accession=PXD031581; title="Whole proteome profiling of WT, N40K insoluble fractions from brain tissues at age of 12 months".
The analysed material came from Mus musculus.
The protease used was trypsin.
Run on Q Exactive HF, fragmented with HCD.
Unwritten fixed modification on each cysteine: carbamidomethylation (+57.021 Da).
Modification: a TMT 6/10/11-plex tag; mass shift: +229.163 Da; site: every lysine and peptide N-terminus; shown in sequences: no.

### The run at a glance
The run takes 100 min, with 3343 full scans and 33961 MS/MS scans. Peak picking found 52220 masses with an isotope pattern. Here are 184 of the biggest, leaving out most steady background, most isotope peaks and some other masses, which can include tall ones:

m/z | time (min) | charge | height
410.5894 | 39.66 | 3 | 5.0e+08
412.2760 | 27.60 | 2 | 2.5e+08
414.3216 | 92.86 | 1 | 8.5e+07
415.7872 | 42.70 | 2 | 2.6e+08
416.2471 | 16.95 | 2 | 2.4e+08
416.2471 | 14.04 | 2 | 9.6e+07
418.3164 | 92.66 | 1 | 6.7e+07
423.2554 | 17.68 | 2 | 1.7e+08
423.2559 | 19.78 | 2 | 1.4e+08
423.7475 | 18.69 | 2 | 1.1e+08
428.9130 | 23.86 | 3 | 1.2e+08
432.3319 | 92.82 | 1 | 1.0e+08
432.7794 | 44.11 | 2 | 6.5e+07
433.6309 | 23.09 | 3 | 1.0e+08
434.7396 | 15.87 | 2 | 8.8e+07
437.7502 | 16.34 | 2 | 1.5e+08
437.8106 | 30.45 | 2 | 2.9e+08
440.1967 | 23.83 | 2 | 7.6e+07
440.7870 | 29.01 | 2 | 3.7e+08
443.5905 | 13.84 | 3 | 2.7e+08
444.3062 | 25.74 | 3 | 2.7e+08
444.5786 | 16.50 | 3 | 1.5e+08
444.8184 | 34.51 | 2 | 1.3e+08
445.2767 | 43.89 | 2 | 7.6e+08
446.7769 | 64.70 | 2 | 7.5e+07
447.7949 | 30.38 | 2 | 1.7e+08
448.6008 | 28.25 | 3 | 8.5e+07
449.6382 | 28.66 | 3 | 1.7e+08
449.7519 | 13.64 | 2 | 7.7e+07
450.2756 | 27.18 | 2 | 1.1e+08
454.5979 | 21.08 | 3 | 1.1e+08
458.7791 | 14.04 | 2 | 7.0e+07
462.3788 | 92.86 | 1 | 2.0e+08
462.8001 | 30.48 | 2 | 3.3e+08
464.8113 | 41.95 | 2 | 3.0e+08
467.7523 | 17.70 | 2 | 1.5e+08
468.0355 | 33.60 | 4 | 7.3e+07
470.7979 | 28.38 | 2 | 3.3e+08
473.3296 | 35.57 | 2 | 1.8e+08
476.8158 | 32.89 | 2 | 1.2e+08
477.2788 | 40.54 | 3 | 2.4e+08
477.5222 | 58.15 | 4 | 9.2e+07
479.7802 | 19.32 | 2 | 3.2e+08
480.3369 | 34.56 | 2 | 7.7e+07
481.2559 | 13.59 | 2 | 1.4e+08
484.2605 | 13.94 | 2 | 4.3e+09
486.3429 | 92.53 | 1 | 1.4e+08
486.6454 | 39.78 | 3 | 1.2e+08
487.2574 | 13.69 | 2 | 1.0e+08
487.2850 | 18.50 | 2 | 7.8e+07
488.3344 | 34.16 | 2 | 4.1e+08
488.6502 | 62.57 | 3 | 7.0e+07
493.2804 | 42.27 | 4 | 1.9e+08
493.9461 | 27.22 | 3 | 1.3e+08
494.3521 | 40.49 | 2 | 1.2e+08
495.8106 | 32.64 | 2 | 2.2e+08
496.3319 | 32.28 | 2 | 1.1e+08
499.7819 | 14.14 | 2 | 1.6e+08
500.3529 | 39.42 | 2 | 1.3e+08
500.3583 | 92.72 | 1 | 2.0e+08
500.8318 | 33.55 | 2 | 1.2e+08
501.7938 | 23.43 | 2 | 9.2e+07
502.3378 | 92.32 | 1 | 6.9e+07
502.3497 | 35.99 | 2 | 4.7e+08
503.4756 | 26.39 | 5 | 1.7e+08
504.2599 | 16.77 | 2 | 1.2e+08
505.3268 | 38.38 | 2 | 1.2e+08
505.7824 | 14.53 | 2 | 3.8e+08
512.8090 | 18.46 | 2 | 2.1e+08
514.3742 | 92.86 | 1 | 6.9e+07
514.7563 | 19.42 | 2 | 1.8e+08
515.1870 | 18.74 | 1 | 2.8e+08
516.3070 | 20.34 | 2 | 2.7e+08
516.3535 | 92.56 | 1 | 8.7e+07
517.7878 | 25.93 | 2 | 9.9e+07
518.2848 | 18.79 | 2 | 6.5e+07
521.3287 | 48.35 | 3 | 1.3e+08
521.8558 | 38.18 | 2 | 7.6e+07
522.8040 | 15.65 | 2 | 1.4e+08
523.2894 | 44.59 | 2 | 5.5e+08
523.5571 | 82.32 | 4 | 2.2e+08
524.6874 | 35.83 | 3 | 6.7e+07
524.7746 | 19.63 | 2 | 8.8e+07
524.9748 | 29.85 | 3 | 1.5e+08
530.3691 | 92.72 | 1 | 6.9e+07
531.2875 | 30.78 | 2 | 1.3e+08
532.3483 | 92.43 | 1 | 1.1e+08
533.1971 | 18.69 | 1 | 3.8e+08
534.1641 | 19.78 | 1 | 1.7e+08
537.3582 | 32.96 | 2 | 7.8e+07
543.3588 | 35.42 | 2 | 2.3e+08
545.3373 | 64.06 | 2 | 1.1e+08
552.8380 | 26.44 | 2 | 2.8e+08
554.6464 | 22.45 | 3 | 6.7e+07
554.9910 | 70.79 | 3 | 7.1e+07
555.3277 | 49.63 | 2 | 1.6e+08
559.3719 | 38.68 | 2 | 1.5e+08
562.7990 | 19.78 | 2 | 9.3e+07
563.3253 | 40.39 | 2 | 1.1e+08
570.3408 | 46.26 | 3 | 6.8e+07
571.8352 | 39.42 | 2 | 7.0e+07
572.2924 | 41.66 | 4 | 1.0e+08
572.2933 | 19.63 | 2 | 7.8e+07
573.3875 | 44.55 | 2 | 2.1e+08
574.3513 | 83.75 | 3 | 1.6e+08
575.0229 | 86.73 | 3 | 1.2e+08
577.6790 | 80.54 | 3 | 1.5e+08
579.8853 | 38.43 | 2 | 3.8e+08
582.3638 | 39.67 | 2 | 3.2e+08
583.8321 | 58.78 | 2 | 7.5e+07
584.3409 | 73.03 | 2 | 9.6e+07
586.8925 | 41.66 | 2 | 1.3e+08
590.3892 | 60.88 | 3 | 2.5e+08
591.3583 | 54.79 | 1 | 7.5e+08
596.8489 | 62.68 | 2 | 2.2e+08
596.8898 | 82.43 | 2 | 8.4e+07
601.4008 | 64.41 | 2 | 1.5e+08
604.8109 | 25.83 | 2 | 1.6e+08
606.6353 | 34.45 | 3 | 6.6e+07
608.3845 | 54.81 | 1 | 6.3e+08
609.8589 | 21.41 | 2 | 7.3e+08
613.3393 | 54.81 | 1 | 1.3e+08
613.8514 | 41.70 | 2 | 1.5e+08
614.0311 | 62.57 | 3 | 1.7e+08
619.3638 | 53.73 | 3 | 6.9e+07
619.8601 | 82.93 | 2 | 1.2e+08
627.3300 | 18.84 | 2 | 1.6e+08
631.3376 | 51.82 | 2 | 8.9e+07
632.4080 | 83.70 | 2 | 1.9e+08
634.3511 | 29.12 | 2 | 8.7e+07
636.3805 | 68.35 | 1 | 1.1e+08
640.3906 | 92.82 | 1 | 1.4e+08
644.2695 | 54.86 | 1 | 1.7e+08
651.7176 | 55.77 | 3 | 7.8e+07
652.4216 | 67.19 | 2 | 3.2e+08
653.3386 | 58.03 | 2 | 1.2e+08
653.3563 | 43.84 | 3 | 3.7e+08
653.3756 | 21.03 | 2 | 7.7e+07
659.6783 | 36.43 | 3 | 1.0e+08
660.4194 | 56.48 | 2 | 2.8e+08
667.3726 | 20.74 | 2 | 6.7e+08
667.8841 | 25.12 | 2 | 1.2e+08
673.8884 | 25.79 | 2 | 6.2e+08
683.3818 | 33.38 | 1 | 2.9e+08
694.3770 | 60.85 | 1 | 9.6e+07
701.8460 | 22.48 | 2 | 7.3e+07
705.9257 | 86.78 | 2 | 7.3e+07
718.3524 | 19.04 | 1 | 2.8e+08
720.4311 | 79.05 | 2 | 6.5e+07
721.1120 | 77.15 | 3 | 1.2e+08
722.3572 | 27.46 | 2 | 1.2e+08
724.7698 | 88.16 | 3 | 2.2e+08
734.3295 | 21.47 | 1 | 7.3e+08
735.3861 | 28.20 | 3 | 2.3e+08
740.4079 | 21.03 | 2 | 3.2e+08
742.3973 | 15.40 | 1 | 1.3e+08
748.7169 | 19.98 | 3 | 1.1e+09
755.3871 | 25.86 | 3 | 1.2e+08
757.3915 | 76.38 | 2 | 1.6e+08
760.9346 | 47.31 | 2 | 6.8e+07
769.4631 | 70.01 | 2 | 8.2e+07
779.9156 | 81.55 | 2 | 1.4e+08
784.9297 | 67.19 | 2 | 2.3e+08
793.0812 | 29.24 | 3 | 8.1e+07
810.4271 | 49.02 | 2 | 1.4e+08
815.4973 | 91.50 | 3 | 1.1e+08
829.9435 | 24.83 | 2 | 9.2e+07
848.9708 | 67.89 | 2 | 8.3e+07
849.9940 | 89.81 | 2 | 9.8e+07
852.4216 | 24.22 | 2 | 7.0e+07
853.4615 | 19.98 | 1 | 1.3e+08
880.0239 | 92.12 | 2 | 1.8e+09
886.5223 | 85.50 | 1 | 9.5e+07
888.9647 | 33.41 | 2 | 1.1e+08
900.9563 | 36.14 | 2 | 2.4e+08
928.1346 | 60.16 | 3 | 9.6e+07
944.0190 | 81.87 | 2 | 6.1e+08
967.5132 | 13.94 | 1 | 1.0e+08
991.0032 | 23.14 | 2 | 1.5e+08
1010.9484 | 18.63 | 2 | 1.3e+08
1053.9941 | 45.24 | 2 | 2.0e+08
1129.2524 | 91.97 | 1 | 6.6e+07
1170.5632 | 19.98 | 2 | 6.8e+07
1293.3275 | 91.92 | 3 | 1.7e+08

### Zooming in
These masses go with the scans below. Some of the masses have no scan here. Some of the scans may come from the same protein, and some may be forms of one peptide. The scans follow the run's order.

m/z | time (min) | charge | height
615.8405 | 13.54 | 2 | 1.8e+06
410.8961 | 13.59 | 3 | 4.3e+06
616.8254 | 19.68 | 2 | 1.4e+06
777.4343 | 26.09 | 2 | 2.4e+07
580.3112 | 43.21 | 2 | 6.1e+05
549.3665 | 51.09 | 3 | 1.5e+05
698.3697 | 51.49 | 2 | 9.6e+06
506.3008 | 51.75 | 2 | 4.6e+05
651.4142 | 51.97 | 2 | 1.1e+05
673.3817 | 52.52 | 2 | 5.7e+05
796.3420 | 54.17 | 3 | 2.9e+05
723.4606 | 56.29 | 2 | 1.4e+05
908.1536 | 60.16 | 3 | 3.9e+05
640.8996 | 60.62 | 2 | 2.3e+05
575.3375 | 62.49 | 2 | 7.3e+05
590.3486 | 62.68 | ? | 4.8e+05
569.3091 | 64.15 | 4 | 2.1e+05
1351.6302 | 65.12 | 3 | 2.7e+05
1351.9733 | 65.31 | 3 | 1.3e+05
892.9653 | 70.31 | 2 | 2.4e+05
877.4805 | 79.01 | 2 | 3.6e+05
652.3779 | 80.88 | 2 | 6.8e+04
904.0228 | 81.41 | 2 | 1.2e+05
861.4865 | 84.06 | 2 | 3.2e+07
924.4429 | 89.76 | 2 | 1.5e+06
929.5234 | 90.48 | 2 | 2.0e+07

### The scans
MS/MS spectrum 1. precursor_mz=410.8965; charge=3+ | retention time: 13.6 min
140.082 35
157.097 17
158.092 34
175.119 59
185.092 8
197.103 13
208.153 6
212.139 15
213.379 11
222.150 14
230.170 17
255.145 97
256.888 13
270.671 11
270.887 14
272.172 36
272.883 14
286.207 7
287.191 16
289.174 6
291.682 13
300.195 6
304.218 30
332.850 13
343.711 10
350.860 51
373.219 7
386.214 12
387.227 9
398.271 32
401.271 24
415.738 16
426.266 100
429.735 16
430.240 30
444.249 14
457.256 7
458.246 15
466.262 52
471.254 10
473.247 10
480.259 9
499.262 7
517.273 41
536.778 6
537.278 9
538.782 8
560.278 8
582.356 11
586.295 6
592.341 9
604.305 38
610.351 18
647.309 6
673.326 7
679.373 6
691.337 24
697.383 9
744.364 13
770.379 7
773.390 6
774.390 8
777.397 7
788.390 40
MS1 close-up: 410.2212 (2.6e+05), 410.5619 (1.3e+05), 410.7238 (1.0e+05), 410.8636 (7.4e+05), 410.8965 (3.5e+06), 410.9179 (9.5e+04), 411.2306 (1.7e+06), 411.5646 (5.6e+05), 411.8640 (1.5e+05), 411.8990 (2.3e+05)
Peptide candidates:
* GRPSSSGTPR [very strong]
Matched peaks: 426.27 b2-NH3, 255.15 y2-NH3, 175.12 y1, 517.27 y5, 788.39 y8, 604.31 y6, 272.17 y2, 158.09 y1-NH3, 430.24 y4, 691.34 y7, 610.35 b4-NH3, 230.17 tag ion, 157.10 PS-CO internal, 287.19 b1, 429.74 b7++, 222.15 b2++, 471.25 b8-H2O++, 697.38 b5-NH3, 480.26 b8++, 185.09 PS internal, 373.22 y3, 673.33 y7-H2O, 770.38 y8-H2O, 499.26 y5-H2O, 586.30 y6-H2O

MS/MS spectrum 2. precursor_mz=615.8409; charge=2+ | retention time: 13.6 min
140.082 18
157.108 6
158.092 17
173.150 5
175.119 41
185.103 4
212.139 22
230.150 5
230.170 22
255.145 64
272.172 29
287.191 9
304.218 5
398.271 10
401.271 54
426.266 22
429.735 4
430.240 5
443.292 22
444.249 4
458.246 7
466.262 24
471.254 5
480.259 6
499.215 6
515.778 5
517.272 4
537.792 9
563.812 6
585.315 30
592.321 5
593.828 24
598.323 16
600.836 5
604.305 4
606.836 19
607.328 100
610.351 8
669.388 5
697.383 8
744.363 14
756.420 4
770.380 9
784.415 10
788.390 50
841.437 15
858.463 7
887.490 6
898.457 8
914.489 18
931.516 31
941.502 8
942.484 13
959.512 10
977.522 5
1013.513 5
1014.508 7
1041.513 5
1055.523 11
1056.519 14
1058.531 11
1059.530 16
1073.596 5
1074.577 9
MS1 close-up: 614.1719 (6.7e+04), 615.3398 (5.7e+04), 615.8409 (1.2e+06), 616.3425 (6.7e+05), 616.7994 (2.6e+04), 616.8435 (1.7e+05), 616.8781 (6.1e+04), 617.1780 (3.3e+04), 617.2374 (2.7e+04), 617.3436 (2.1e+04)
The same neutral mass as scan 1, in a different charge state and at about the same time. The peaks in common include that scan's b7++, b8++, y1, y2, y4, y5, y6 and y8.
Peptide candidates:
* GRPSSSGTPR [very strong]
Matched peaks: 607.33 precursor-NH3++, 255.15 y2-NH3, 788.39 y8, 175.12 y1, 931.52 a8, 272.17 y2, 230.17 tag ion, 426.27 b2-NH3, 443.29 b2, 606.84 precursor-H2O++, 158.09 y1-NH3, 841.44 b7-NH3, 942.48 b8-NH3, 784.42 b6-NH3, 959.51 b8, 770.38 y8-H2O, 287.19 b1, 697.38 b5-NH3, 610.35 b4-NH3, 941.50 b8-H2O, 858.46 b7, 480.26 b8++, 157.11 y1-H2O, 471.25 b8-H2O++, 430.24 y4, 604.31 y6, 517.27 y5, 429.74 b7++

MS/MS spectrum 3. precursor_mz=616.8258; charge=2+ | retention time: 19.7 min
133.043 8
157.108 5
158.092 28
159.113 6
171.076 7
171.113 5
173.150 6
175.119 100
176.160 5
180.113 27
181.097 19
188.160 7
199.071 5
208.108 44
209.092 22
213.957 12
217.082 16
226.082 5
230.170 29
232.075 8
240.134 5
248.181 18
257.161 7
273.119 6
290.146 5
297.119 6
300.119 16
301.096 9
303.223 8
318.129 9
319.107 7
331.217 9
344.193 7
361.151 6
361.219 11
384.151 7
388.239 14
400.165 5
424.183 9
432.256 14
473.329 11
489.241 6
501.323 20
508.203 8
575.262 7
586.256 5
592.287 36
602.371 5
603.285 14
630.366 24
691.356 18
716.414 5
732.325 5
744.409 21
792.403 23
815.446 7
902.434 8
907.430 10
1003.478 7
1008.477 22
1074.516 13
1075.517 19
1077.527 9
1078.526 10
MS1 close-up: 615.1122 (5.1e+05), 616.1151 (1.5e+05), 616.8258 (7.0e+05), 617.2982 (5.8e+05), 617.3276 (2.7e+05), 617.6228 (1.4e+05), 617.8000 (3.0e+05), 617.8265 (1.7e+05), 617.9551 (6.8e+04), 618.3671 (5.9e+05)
Peptide candidates:
* TGLENAQDR [very strong]
Matched peaks: 175.12 y1, 230.17 tag ion, 158.09 y1-NH3, 630.37 b4, 744.41 b5, 501.32 b3, 388.24 b2, 603.29 y5, 473.33 a3, 331.22 b1, 303.22 a1, 902.43 y8, 815.45 b6, 273.12 y2-NH3, 489.24 y4, 602.37 a4, 586.26 y5-NH3, 290.15 y2, 157.11 y1-H2O, 732.33 y6, 716.41 a5

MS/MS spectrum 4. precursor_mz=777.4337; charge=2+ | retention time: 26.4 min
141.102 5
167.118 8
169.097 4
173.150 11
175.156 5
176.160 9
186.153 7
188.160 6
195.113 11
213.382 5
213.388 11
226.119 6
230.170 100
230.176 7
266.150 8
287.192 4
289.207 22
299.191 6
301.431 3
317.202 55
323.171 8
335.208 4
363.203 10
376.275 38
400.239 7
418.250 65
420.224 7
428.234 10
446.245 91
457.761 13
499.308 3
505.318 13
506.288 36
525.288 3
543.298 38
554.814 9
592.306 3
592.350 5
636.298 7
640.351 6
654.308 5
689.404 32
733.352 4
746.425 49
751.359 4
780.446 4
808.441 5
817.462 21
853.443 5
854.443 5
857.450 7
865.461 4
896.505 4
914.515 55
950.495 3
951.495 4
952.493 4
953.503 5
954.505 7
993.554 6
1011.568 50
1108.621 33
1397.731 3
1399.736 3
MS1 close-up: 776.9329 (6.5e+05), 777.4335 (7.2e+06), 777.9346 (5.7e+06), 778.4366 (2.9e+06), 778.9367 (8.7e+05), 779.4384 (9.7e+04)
Peptide candidates:
* SEPPPAGPSEK [very strong]
Matched peaks: 230.17 tag ion, 446.25 b2, 418.25 a2, 317.20 b1, 914.52 y7, 1011.57 y8, 746.43 y5, 543.30 b3, 376.28 y1, 506.29 y8++, 1108.62 y9, 689.40 y4, 289.21 a1, 817.46 y6, 457.76 y7++, 505.32 y2, 195.11 PP internal, 428.23 b2-H2O, 363.20 PPPA internal, 554.81 y9++, 266.15 PPA internal, 323.17 PPAG internal, 167.12 PP-CO internal, 420.22 PPPAG internal, 226.12 PAG internal, 640.35 b4, 993.55 y8-H2O, 592.35 y3, 141.10 PA-CO internal, 808.44 b6, 896.51 y7-H2O, 780.45 a6, 865.46 b7, 169.10 PA internal, 525.29 b3-H2O

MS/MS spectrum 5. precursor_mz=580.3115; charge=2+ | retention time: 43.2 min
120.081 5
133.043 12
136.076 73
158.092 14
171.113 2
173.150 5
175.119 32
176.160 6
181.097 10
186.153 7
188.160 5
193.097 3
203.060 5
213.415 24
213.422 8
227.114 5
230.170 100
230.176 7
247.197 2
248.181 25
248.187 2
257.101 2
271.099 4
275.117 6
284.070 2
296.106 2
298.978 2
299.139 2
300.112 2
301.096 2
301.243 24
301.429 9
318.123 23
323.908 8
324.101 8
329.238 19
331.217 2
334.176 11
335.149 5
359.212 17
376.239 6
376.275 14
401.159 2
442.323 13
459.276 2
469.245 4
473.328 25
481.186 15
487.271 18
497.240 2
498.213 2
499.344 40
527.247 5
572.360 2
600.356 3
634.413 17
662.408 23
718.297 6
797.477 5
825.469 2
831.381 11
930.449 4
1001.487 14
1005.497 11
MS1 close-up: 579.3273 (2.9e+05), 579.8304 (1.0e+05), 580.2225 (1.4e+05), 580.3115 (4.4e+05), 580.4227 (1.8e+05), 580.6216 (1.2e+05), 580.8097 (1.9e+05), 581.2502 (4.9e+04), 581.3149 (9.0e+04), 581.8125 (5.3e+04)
Peptide candidates:
* VLGYYCR [very strong]
Matched peaks: 230.17 tag ion, 136.08 immonium Y, 499.34 b3, 175.12 y1, 301.24 a1, 318.12 y2-NH3, 662.41 b4, 329.24 b1, 634.41 a4, 481.19 y3-NH3, 158.09 y1-NH3, 442.32 b2, 133.04 immonium C(cam), 334.18 LGY internal, 831.38 y6, 324.10 YC internal, 718.30 y5, 335.15 y2, 797.48 a5, 825.47 b5, 296.11 YC-CO internal, 498.21 y3, 171.11 LG internal, 497.24 LGYY internal

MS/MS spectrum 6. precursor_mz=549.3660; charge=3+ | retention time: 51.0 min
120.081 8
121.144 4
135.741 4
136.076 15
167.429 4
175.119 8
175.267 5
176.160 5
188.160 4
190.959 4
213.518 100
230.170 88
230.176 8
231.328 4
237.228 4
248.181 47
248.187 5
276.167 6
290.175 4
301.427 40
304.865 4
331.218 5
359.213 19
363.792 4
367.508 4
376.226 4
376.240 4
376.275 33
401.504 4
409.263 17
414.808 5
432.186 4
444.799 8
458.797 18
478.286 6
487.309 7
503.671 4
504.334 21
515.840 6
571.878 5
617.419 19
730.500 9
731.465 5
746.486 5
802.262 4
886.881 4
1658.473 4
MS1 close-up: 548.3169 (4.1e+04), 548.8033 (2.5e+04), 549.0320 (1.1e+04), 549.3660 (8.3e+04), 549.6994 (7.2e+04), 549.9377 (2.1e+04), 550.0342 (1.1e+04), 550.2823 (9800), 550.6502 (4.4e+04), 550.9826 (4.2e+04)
Peptide candidates:
* EKTVLLQK [strong]
Matched peaks: 230.17 tag ion, 376.28 y1, 504.33 y2, 359.21 b1, 617.42 y3, 458.80 b4++, 409.26 b3++, 730.50 y4, 487.31 y2-NH3, 331.22 a1, 571.88 b6++

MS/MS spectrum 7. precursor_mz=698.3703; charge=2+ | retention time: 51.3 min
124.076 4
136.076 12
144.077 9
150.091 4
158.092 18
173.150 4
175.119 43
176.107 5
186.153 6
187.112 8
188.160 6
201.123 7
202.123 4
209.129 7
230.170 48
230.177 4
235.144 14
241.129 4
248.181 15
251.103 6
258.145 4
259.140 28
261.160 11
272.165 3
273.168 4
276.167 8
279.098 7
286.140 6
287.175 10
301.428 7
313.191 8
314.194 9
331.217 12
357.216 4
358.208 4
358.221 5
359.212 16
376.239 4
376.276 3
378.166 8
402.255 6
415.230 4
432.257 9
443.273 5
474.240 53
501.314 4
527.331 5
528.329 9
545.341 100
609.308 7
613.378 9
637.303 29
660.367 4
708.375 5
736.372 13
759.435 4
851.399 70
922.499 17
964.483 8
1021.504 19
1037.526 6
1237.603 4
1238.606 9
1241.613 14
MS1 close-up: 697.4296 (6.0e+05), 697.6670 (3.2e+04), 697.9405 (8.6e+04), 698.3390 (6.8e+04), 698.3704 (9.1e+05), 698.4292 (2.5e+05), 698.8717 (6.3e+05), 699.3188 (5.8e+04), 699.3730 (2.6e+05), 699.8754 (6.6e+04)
Peptide candidates:
* EDYVDLGVTR [very strong]
Matched peaks: 545.34 y5, 851.40 b5, 474.24 b2, 230.17 tag ion, 175.12 y1, 637.30 b3, 259.14 y2-NH3, 1021.50 b7, 158.09 y1-NH3, 922.50 y8, 359.21 b1, 736.37 b4, 136.08 immonium Y, 331.22 a1, 432.26 y4, 964.48 b6, 378.17 DYV internal, 276.17 y2, 609.31 a3, 201.12 VT internal, 279.10 DY internal, 1037.53 y9, 286.14 DLG internal, 251.10 DY-CO internal, 708.38 a4, 527.33 y5-H2O, 415.23 y4-NH3, 358.21 y3-NH3, 759.44 y7, 258.15 GVT internal, 660.37 y6

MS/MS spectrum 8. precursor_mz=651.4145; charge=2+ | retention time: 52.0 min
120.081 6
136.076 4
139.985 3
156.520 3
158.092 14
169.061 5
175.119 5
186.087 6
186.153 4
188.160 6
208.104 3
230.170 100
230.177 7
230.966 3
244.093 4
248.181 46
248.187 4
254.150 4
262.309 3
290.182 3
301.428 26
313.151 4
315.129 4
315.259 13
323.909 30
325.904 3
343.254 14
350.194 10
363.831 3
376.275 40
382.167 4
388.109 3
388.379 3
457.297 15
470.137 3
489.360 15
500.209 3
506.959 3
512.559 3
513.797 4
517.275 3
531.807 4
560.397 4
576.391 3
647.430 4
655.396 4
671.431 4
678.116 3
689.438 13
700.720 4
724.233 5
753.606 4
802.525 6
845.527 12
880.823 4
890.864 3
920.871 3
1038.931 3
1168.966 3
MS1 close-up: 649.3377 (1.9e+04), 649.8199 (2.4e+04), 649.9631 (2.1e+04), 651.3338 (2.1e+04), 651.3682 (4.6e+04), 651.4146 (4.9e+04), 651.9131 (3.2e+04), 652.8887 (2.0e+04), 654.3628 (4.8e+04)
Peptide candidates:
* INPTASLK [strong]
Matched peaks: 230.17 tag ion, 376.28 y1, 489.36 y2, 457.30 b2, 343.25 b1, 315.26 a1, 845.53 y6, 313.15 NPT internal, 655.40 b4, 647.43 y4, 576.39 y3

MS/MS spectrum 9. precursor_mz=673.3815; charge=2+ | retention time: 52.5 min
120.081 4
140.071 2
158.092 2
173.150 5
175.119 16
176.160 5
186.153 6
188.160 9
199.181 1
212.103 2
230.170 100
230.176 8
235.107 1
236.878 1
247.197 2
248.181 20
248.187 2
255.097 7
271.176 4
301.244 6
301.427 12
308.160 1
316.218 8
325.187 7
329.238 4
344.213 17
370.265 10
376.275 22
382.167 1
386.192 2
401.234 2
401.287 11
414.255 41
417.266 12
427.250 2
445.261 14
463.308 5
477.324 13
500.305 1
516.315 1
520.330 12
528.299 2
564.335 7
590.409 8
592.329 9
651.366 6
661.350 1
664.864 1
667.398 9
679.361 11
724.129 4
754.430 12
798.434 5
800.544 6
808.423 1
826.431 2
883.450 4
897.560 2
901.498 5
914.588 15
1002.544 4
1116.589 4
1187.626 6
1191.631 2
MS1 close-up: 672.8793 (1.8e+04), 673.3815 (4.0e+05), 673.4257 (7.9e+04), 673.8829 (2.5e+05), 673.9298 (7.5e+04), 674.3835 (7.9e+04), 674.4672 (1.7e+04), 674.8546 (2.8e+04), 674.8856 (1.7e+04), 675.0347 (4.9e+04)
Peptide candidates:
* NTFSFGSK [very strong]
Matched peaks: 230.17 tag ion, 376.28 y1, 344.21 b1, 445.26 b2, 520.33 y3, 754.43 y5, 417.27 a2, 679.36 b4, 667.40 y4, 592.33 b3, 316.22 a1, 564.34 a3, 651.37 a4, 798.43 a5, 463.31 y2, 901.50 y6, 883.45 b6, 1002.54 y7, 120.08 immonium F, 826.43 b5, 427.25 b2-H2O, 661.35 b4-H2O, 664.86 precursor-NH3++, 808.42 b5-H2O

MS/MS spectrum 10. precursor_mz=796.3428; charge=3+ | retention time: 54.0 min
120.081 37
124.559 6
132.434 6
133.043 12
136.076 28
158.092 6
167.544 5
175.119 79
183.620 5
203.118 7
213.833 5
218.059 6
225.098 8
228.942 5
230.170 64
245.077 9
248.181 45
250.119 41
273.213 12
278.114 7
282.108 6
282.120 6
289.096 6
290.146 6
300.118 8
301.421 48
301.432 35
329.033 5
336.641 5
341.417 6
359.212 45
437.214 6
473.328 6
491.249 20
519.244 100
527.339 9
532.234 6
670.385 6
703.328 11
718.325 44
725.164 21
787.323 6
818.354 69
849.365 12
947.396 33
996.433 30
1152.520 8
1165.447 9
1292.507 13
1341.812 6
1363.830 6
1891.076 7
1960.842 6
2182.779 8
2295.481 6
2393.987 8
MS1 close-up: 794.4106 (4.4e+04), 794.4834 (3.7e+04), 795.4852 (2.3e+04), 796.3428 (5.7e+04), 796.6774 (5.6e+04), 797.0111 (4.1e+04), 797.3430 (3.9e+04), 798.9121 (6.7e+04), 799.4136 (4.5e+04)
Peptide candidates:
* ECPSDECGAGVFMGSHFDR [very strong]
Matched peaks: 519.24 b2, 175.12 y1, 818.35 b5, 230.17 tag ion, 359.21 b1, 718.33 y6, 120.08 immonium F, 947.40 b6, 996.43 y8, 491.25 a2, 1292.51 b10, 849.37 y7, 133.04 immonium C(cam), 703.33 b4, 245.08 DE internal, 225.10 SH internal, 300.12 PSD internal, 1152.52 y10, 158.09 y1-NH3, 437.21 y3, 282.11 PSD-H2O internal, 290.15 y2, 218.06 CG internal, 282.12 GSH internal, 289.10 CGA internal

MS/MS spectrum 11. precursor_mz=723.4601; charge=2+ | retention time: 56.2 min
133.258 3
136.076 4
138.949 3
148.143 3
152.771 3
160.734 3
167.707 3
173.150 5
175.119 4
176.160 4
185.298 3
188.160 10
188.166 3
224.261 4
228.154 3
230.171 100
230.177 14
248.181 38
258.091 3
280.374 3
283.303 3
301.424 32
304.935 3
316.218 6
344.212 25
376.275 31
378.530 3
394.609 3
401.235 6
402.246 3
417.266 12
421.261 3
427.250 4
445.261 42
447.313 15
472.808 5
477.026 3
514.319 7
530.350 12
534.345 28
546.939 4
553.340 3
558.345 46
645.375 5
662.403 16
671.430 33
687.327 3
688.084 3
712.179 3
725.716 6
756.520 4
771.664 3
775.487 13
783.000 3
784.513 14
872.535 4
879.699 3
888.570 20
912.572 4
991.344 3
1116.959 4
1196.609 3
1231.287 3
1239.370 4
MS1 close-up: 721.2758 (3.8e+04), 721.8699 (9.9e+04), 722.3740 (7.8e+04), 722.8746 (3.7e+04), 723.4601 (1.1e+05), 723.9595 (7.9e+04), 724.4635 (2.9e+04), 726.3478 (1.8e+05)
Peptide candidates:
* NTILLQSAK [very strong]
Matched peaks: 230.17 tag ion, 558.35 b3, 445.26 b2, 671.43 b4, 376.28 y1, 534.35 y3, 344.21 b1, 888.57 y6, 662.40 y4, 447.31 y2, 784.51 b5, 775.49 y5, 417.27 a2, 530.35 a3, 316.22 a1, 645.38 y4-NH3, 912.57 b6, 756.52 a5, 427.25 b2-H2O

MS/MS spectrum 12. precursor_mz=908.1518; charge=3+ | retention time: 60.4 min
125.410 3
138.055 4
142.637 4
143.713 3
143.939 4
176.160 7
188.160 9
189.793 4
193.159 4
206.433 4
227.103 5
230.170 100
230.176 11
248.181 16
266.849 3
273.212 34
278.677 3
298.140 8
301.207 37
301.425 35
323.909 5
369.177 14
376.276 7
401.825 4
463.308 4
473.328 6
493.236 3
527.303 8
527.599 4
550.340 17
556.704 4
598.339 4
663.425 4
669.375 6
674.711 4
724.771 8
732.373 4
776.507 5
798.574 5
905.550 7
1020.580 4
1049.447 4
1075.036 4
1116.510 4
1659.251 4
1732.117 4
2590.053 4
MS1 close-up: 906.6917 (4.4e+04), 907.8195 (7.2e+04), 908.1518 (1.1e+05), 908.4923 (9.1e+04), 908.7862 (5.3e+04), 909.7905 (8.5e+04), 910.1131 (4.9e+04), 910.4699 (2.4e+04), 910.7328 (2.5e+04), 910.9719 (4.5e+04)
Peptide candidates:
* APEAAVSDDGKSDDELLSSK picked at isotope +1 [very strong]
Matched peaks: 230.17 tag ion, 301.21 b1, 273.21 a1, 550.34 y3, 369.18 PEAA internal, 527.30 b3, 298.14 PEA internal, 376.28 y1, 905.55 y6, 669.38 b5, 776.51 y5, 598.34 b4, 1020.58 y7, 463.31 y2, 663.43 y4

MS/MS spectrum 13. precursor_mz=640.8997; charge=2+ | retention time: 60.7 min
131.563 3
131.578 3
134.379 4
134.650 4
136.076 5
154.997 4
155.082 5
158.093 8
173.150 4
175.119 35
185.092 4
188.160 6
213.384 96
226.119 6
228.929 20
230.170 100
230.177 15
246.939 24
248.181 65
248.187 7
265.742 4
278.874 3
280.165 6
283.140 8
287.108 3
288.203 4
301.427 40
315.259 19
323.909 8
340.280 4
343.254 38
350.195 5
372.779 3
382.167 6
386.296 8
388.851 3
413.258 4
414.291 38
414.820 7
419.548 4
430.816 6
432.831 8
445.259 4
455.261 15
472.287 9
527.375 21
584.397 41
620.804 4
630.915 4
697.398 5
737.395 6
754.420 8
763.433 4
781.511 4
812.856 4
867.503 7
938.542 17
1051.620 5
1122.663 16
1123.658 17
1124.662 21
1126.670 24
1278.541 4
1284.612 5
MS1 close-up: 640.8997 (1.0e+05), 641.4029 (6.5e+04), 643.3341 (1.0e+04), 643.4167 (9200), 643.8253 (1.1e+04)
Peptide candidates:
* LALGPQPSLR [very strong]
Matched peaks: 230.17 tag ion, 584.40 b4, 414.29 b2, 343.25 b1, 175.12 y1, 527.38 b3, 315.26 a1, 938.54 y9, 455.26 y4-NH3, 472.29 y4, 158.09 y1-NH3, 386.30 a2, 754.42 y7, 283.14 GPQ internal, 867.50 y8, 737.40 y7-NH3, 697.40 y6, 288.20 y2

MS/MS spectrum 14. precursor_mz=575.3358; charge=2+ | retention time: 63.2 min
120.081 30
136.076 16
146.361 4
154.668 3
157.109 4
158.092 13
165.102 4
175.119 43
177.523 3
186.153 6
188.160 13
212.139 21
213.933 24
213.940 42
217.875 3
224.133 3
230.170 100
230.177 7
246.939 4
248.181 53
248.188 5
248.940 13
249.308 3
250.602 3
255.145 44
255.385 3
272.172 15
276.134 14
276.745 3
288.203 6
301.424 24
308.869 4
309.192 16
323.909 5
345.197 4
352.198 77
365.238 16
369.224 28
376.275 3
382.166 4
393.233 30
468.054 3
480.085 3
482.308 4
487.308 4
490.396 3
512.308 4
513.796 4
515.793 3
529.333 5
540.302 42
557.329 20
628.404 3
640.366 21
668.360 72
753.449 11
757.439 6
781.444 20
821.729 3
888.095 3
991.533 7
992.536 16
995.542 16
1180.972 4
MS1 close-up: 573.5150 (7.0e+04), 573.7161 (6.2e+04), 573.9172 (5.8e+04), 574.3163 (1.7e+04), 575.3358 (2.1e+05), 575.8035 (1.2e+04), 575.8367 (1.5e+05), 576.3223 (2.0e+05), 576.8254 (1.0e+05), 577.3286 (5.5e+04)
Peptide candidates:
* YFQLPPR [very strong]
Matched peaks: 230.17 tag ion, 352.20 y3-NH3, 668.36 b3, 255.15 y2-NH3, 175.12 y1, 540.30 b2, 393.23 b1, 120.08 immonium F, 369.22 y3, 640.37 a3, 781.44 b4, 365.24 a1, 136.08 immonium Y, 272.17 y2, 276.13 FQ internal, 158.09 y1-NH3, 753.45 a4, 757.44 y6, 482.31 y4, 157.11 y1-H2O, 512.31 a2

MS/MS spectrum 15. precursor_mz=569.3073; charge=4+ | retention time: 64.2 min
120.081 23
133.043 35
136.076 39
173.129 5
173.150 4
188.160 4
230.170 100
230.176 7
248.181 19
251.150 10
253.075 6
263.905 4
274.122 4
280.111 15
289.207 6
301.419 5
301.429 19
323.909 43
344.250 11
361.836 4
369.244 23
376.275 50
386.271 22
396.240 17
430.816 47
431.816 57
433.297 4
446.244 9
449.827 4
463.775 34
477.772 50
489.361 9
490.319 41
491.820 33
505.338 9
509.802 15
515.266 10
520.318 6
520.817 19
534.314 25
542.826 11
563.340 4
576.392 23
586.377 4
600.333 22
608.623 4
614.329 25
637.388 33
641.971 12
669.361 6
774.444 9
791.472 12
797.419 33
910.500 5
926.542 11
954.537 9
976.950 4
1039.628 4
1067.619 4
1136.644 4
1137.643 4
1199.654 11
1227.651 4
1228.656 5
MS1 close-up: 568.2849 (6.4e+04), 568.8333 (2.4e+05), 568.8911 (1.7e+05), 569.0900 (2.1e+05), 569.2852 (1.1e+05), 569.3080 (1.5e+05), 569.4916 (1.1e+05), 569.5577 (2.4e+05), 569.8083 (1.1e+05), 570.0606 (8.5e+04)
Peptide candidates:
* RPPPNYLCHLCFNK [very strong]
Matched peaks: 230.17 tag ion, 477.77 b6++, 376.28 y1, 490.32 y2, 136.08 immonium Y, 133.04 immonium C(cam), 637.39 y3, 797.42 y4, 614.33 b8++, 534.31 b7++, 120.08 immonium F, 386.27 b1, 396.24 b5++, 791.47 b5, 1199.65 a8, 926.54 a6, 774.44 b5-NH3, 954.54 b6, 1228.66 b8 13C, 910.50 y5, 1039.63 a7, 1227.65 b8, 1067.62 b7

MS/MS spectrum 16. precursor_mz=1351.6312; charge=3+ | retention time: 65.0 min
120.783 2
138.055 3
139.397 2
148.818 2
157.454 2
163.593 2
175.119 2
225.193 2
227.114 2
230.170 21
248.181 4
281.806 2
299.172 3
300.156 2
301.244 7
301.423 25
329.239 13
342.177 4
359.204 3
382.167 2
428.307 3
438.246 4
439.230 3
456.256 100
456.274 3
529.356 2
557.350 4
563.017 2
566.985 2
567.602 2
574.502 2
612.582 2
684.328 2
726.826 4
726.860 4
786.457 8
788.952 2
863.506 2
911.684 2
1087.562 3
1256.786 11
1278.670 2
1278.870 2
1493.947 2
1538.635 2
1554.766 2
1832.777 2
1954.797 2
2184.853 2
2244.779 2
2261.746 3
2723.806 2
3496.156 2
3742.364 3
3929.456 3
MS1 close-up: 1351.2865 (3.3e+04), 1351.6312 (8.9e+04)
Peptide candidates:
* VVETQWDVSSAASPESPEECARPEEPASPEDPPSR picked at isotope +1 [weak]
Matched peaks: 456.26 y4, 230.17 tag ion, 329.24 b1, 786.46 b5, 301.24 a1, 438.25 y4-H2O, 342.18 y3-NH3, 557.35 b3, 439.23 y4-NH3, 359.20 y3, 1087.56 b7, 428.31 b2, 529.36 a3, 175.12 y1

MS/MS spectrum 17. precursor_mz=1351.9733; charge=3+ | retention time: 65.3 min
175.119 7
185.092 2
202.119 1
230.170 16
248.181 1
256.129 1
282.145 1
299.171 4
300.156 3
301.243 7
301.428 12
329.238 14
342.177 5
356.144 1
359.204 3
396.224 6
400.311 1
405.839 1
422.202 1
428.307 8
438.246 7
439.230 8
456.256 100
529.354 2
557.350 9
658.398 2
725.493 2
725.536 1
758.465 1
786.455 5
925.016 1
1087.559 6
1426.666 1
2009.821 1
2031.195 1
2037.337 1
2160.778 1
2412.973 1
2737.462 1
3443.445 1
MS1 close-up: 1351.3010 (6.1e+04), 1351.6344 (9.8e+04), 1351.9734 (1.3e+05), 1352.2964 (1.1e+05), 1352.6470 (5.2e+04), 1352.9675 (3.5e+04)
Peptide candidates:
* VVETQWDVSSAASPESPEECARPEEPASPEDPPSR picked at isotope +2 [strong]
Matched peaks: 456.26 y4, 230.17 tag ion, 329.24 b1, 557.35 b3, 428.31 b2, 439.23 y4-NH3, 301.24 a1, 175.12 y1, 438.25 y4-H2O, 1087.56 b7, 786.46 b5, 342.18 y3-NH3, 359.20 y3, 185.09 SP internal, 658.40 b4, 529.35 a3, 282.15 PPS internal, 356.14 PEE internal, 758.47 a5, 400.31 a2, 256.13 ASP internal

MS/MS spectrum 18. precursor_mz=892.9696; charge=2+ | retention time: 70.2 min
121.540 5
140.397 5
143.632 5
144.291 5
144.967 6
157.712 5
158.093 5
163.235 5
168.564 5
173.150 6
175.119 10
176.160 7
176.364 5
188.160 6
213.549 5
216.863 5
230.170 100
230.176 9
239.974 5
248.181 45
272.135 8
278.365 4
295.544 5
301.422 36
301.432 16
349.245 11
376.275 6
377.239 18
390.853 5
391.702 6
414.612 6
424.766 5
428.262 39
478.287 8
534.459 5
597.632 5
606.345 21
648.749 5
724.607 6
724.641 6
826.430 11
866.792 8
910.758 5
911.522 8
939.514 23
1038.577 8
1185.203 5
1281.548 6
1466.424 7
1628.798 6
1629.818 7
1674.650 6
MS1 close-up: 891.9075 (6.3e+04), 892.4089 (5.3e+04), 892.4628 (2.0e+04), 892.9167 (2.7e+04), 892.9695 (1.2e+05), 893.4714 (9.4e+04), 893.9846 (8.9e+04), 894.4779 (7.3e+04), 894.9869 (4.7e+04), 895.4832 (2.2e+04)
Peptide candidates:
* FTQYGLVVQACNR [strong]
Matched peaks: 230.17 tag ion, 939.51 b6, 606.35 b3, 377.24 b1, 826.43 b5, 349.25 a1, 175.12 y1, 272.14 y2-NH3, 911.52 a6, 1038.58 b7, 478.29 b2, 158.09 y1-NH3

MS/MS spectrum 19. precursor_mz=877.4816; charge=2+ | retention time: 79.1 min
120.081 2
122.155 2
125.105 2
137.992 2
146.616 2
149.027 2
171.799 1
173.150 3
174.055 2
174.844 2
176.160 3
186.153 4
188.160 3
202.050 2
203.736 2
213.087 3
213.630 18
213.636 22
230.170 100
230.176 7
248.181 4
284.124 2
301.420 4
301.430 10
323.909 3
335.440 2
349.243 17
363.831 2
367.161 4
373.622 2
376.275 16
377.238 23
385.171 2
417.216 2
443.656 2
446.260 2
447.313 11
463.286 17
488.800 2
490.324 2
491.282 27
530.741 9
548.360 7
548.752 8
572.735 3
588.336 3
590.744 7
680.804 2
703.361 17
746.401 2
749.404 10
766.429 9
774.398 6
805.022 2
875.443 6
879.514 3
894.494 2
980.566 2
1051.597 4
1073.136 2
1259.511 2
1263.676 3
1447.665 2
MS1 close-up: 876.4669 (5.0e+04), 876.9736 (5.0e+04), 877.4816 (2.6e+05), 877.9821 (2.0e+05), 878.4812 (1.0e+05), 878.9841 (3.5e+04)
Peptide candidates:
* FNPDATIW[+31.9898]TAK [strong]
Matched peaks: 230.17 tag ion, 491.28 b2, 377.24 b1, 703.36 b4, 349.24 a1, 463.29 a2, 376.28 y1, 447.31 y2, 749.40 y4-NH3, 766.43 y4, 548.36 y3, 875.44 b6, 774.40 b5, 1051.60 y7, 1263.68 y9, 879.51 y5, 588.34 b3, 213.09 PD internal, 120.08 immonium F, 746.40 a5, 385.17 PDAT internal, 284.12 PDA internal, 980.57 y6

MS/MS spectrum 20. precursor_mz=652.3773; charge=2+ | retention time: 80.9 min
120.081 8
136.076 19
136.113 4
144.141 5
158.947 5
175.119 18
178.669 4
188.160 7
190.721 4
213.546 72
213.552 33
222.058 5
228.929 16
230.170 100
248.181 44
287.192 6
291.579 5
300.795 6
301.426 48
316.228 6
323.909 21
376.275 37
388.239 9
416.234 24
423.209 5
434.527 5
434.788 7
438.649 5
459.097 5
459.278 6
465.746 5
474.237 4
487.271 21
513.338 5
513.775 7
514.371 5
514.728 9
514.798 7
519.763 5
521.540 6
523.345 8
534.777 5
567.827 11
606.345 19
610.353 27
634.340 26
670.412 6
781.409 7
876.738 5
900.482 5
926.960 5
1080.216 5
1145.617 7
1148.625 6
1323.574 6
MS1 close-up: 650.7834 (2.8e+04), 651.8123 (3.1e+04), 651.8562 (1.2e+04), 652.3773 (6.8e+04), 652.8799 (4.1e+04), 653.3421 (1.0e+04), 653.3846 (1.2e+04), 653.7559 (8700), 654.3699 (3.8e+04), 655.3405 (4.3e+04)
Peptide candidates:
* GEAFFFK [very strong]
Matched peaks: 230.17 tag ion, 376.28 y1, 634.34 b4, 416.23 b2, 487.27 b3, 606.35 a4, 388.24 a2, 120.08 immonium F, 523.35 y2, 781.41 b5, 287.19 b1, 670.41 y3, 459.28 a3

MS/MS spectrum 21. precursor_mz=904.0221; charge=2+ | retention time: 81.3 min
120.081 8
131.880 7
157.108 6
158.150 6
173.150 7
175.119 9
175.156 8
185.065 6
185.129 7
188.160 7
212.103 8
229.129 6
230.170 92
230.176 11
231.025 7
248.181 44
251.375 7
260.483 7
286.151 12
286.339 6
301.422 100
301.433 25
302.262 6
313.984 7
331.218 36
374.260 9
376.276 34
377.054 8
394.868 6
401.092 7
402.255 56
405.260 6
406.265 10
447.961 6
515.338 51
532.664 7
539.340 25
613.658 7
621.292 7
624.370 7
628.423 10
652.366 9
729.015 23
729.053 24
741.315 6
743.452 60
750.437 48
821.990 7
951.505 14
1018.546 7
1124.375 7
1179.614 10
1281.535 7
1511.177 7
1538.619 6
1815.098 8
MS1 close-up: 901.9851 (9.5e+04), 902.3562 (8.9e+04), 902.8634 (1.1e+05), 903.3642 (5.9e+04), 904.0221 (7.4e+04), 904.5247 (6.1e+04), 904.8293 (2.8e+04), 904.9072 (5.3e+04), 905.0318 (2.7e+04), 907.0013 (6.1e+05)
Peptide candidates:
* TALLDLGGSPNYK [very strong]
Matched peaks: 230.17 tag ion, 743.45 b5, 402.26 b2, 515.34 b3, 750.44 y4, 331.22 b1, 376.28 y1, 539.34 y2, 951.51 y7, 628.42 b4, 1179.61 y9, 374.26 a2

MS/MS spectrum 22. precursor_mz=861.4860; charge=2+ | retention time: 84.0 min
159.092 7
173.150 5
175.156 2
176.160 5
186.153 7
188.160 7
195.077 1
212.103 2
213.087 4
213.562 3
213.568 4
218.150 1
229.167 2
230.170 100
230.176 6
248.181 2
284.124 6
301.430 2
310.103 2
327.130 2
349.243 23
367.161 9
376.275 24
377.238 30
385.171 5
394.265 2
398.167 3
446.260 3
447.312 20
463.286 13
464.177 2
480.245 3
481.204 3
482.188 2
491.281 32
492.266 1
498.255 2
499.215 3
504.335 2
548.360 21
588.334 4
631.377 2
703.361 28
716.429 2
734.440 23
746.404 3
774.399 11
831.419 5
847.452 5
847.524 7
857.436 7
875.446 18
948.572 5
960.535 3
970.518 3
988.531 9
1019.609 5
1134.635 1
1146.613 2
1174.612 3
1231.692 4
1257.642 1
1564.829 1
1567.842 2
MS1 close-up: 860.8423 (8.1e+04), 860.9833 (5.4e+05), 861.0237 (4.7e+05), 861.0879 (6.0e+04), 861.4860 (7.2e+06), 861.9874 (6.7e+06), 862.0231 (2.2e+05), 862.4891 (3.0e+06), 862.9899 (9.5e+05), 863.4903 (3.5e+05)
Against scan 19, the neutral mass is about 31.99 Da lighter. The peaks in common include scan 19's b2, b3, b4, b5, b6, y1, y2 and y3. Moved by the same mass: that scan's y4 to 734.44, y5 to 847.52, y6 to 948.57, y7 to 1019.61, y9 to 1231.69.
Peptide candidates:
* FNPDATIWTAK [very strong]
Matched peaks: 230.17 tag ion, 491.28 b2, 377.24 b1, 703.36 b4, 376.28 y1, 349.24 a1, 734.44 y4, 548.36 y3, 447.31 y2, 875.45 b6, 463.29 a2, 774.40 b5, 988.53 b7, 159.09 immonium W, 847.52 y5, 857.44 b6-H2O, 284.12 PDA internal, 385.17 PDAT internal, 1019.61 y7, 847.45 a6, 948.57 y6, 588.33 b3, 1231.69 y9, 213.09 PD internal, 970.52 b7-H2O, 960.54 a7, 746.40 a5, 398.17 NPDA internal, 1174.61 b8, 1146.61 a8, 498.26 PDATI internal, 212.10 NP internal, 327.13 NPD internal, 716.43 y4-H2O, 1134.64 y8, 1257.64 b9-H2O

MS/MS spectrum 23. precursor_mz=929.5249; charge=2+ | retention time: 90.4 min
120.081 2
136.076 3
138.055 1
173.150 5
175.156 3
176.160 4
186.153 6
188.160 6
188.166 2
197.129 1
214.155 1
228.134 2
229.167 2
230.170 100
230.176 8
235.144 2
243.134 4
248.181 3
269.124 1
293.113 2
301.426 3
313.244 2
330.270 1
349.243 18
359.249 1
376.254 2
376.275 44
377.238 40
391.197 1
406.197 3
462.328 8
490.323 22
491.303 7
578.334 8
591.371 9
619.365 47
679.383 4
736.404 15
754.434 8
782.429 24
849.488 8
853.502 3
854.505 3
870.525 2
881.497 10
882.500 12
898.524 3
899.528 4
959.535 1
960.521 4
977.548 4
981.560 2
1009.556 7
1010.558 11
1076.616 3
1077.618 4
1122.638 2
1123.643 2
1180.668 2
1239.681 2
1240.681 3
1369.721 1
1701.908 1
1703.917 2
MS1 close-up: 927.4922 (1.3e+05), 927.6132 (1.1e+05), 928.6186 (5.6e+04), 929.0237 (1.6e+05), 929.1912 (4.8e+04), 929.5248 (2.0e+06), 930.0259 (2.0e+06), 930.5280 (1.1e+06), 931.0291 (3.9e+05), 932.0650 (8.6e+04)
Peptide candidates:
* FLEYVQLGTSDK [very strong]
Matched peaks: 230.17 tag ion, 619.37 b3, 376.28 y1, 377.24 b1, 782.43 b4, 490.32 b2, 349.24 a1, 736.40 y5, 881.50 b5, 591.37 a3, 754.43 a4, 849.49 y6, 578.33 y3, 462.33 a2, 1009.56 b6, 491.30 y2, 679.38 y4, 243.13 LE internal, 960.52 y7-NH3, 977.55 y7, 854.51 a5 13C, 136.08 immonium Y, 853.50 a5, 406.20 LEY internal, 1076.62 y8, 228.13 VQ internal, 1123.64 b7 13C, 981.56 a6, 120.08 immonium F, 1239.68 y9, 293.11 EY internal, 1122.64 b7, 959.54 y7-H2O, 391.20 YVQ internal, 359.25 y1-NH3

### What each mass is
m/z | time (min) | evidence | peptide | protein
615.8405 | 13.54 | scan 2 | GRPSSSGTPR | Shank1
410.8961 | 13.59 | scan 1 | GRPSSSGTPR | Shank1
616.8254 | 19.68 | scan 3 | TGLENAQDR | Ranbp2
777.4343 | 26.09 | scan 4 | SEPPPAGPSEK | Shank1
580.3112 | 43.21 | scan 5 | VLGYYCR | Zcchc24
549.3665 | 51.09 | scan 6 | EKTVLLQK | Shank1
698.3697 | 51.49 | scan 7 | EDYVDLGVTR | Shank1
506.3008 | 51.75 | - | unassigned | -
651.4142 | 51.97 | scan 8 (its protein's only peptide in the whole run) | INPTASLK | Fmn1 (rests on one peptide)
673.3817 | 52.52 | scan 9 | NTFSFGSK | Ranbp2
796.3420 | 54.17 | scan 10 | ECPSDECGAGVFMGSHFDR | Rps27a
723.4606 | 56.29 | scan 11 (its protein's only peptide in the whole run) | NTILLQSAK | Hs6st3 (rests on one peptide)
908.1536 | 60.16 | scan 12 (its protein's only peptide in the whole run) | APEAAVSDDGKSDDELLSSK picked at isotope +1 | Nav1 (rests on one peptide)
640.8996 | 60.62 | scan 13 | LALGPQPSLR | Shank1
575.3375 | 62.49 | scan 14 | YFQLPPR | Shank1
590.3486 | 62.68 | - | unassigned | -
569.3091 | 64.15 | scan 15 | RPPPNYLCHLCFNK | Zcchc24
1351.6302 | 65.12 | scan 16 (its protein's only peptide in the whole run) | VVETQWDVSSAASPESPEECARPEEPASPEDPPSR picked at isotope +1 (uncertain) | Kbtbd11, if the peptide is right (rests on one peptide)
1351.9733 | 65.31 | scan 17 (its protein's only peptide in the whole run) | VVETQWDVSSAASPESPEECARPEEPASPEDPPSR picked at isotope +2 | Kbtbd11 (rests on one peptide)
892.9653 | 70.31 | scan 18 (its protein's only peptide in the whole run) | FTQYGLVVQACNR | Dscam (rests on one peptide)
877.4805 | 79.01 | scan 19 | FNPDATIW[+31.9898]TAK | Shank1
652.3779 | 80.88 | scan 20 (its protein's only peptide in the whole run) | GEAFFFK | Mmp17 (rests on one peptide)
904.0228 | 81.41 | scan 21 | TALLDLGGSPNYK | Shank1
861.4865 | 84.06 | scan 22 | FNPDATIWTAK | Shank1
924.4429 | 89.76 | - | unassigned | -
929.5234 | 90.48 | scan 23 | FLEYVQLGTSDK | Shank1

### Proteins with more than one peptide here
- Scans 1, 2, 4, 6, 7, 13, 14, 19, 21, 22 and 23: 9 peptides of SH3 and multiple ankyrin repeat domains protein 1 (Shank1, D3YZU1). These scans cover residues 90-100, 183-194, 264-276, 515-524, 661-668, 1047-1056, 1092-1098, 1147-1157 and 2141-2150 of its 2167 residues.
- Scans 3 and 9: 2 peptides of E3 SUMO-protein ligase RanBP2 (Ranbp2, Q9ERU9). These scans cover residues 1095-1102 and 1394-1402 of its 3053 residues.
- Scans 5 and 15: 2 peptides of Zinc finger CCHC domain-containing protein 24 (Zcchc24, B2RVL6). These scans cover residues 127-140 and 232-238 of its 241 residues.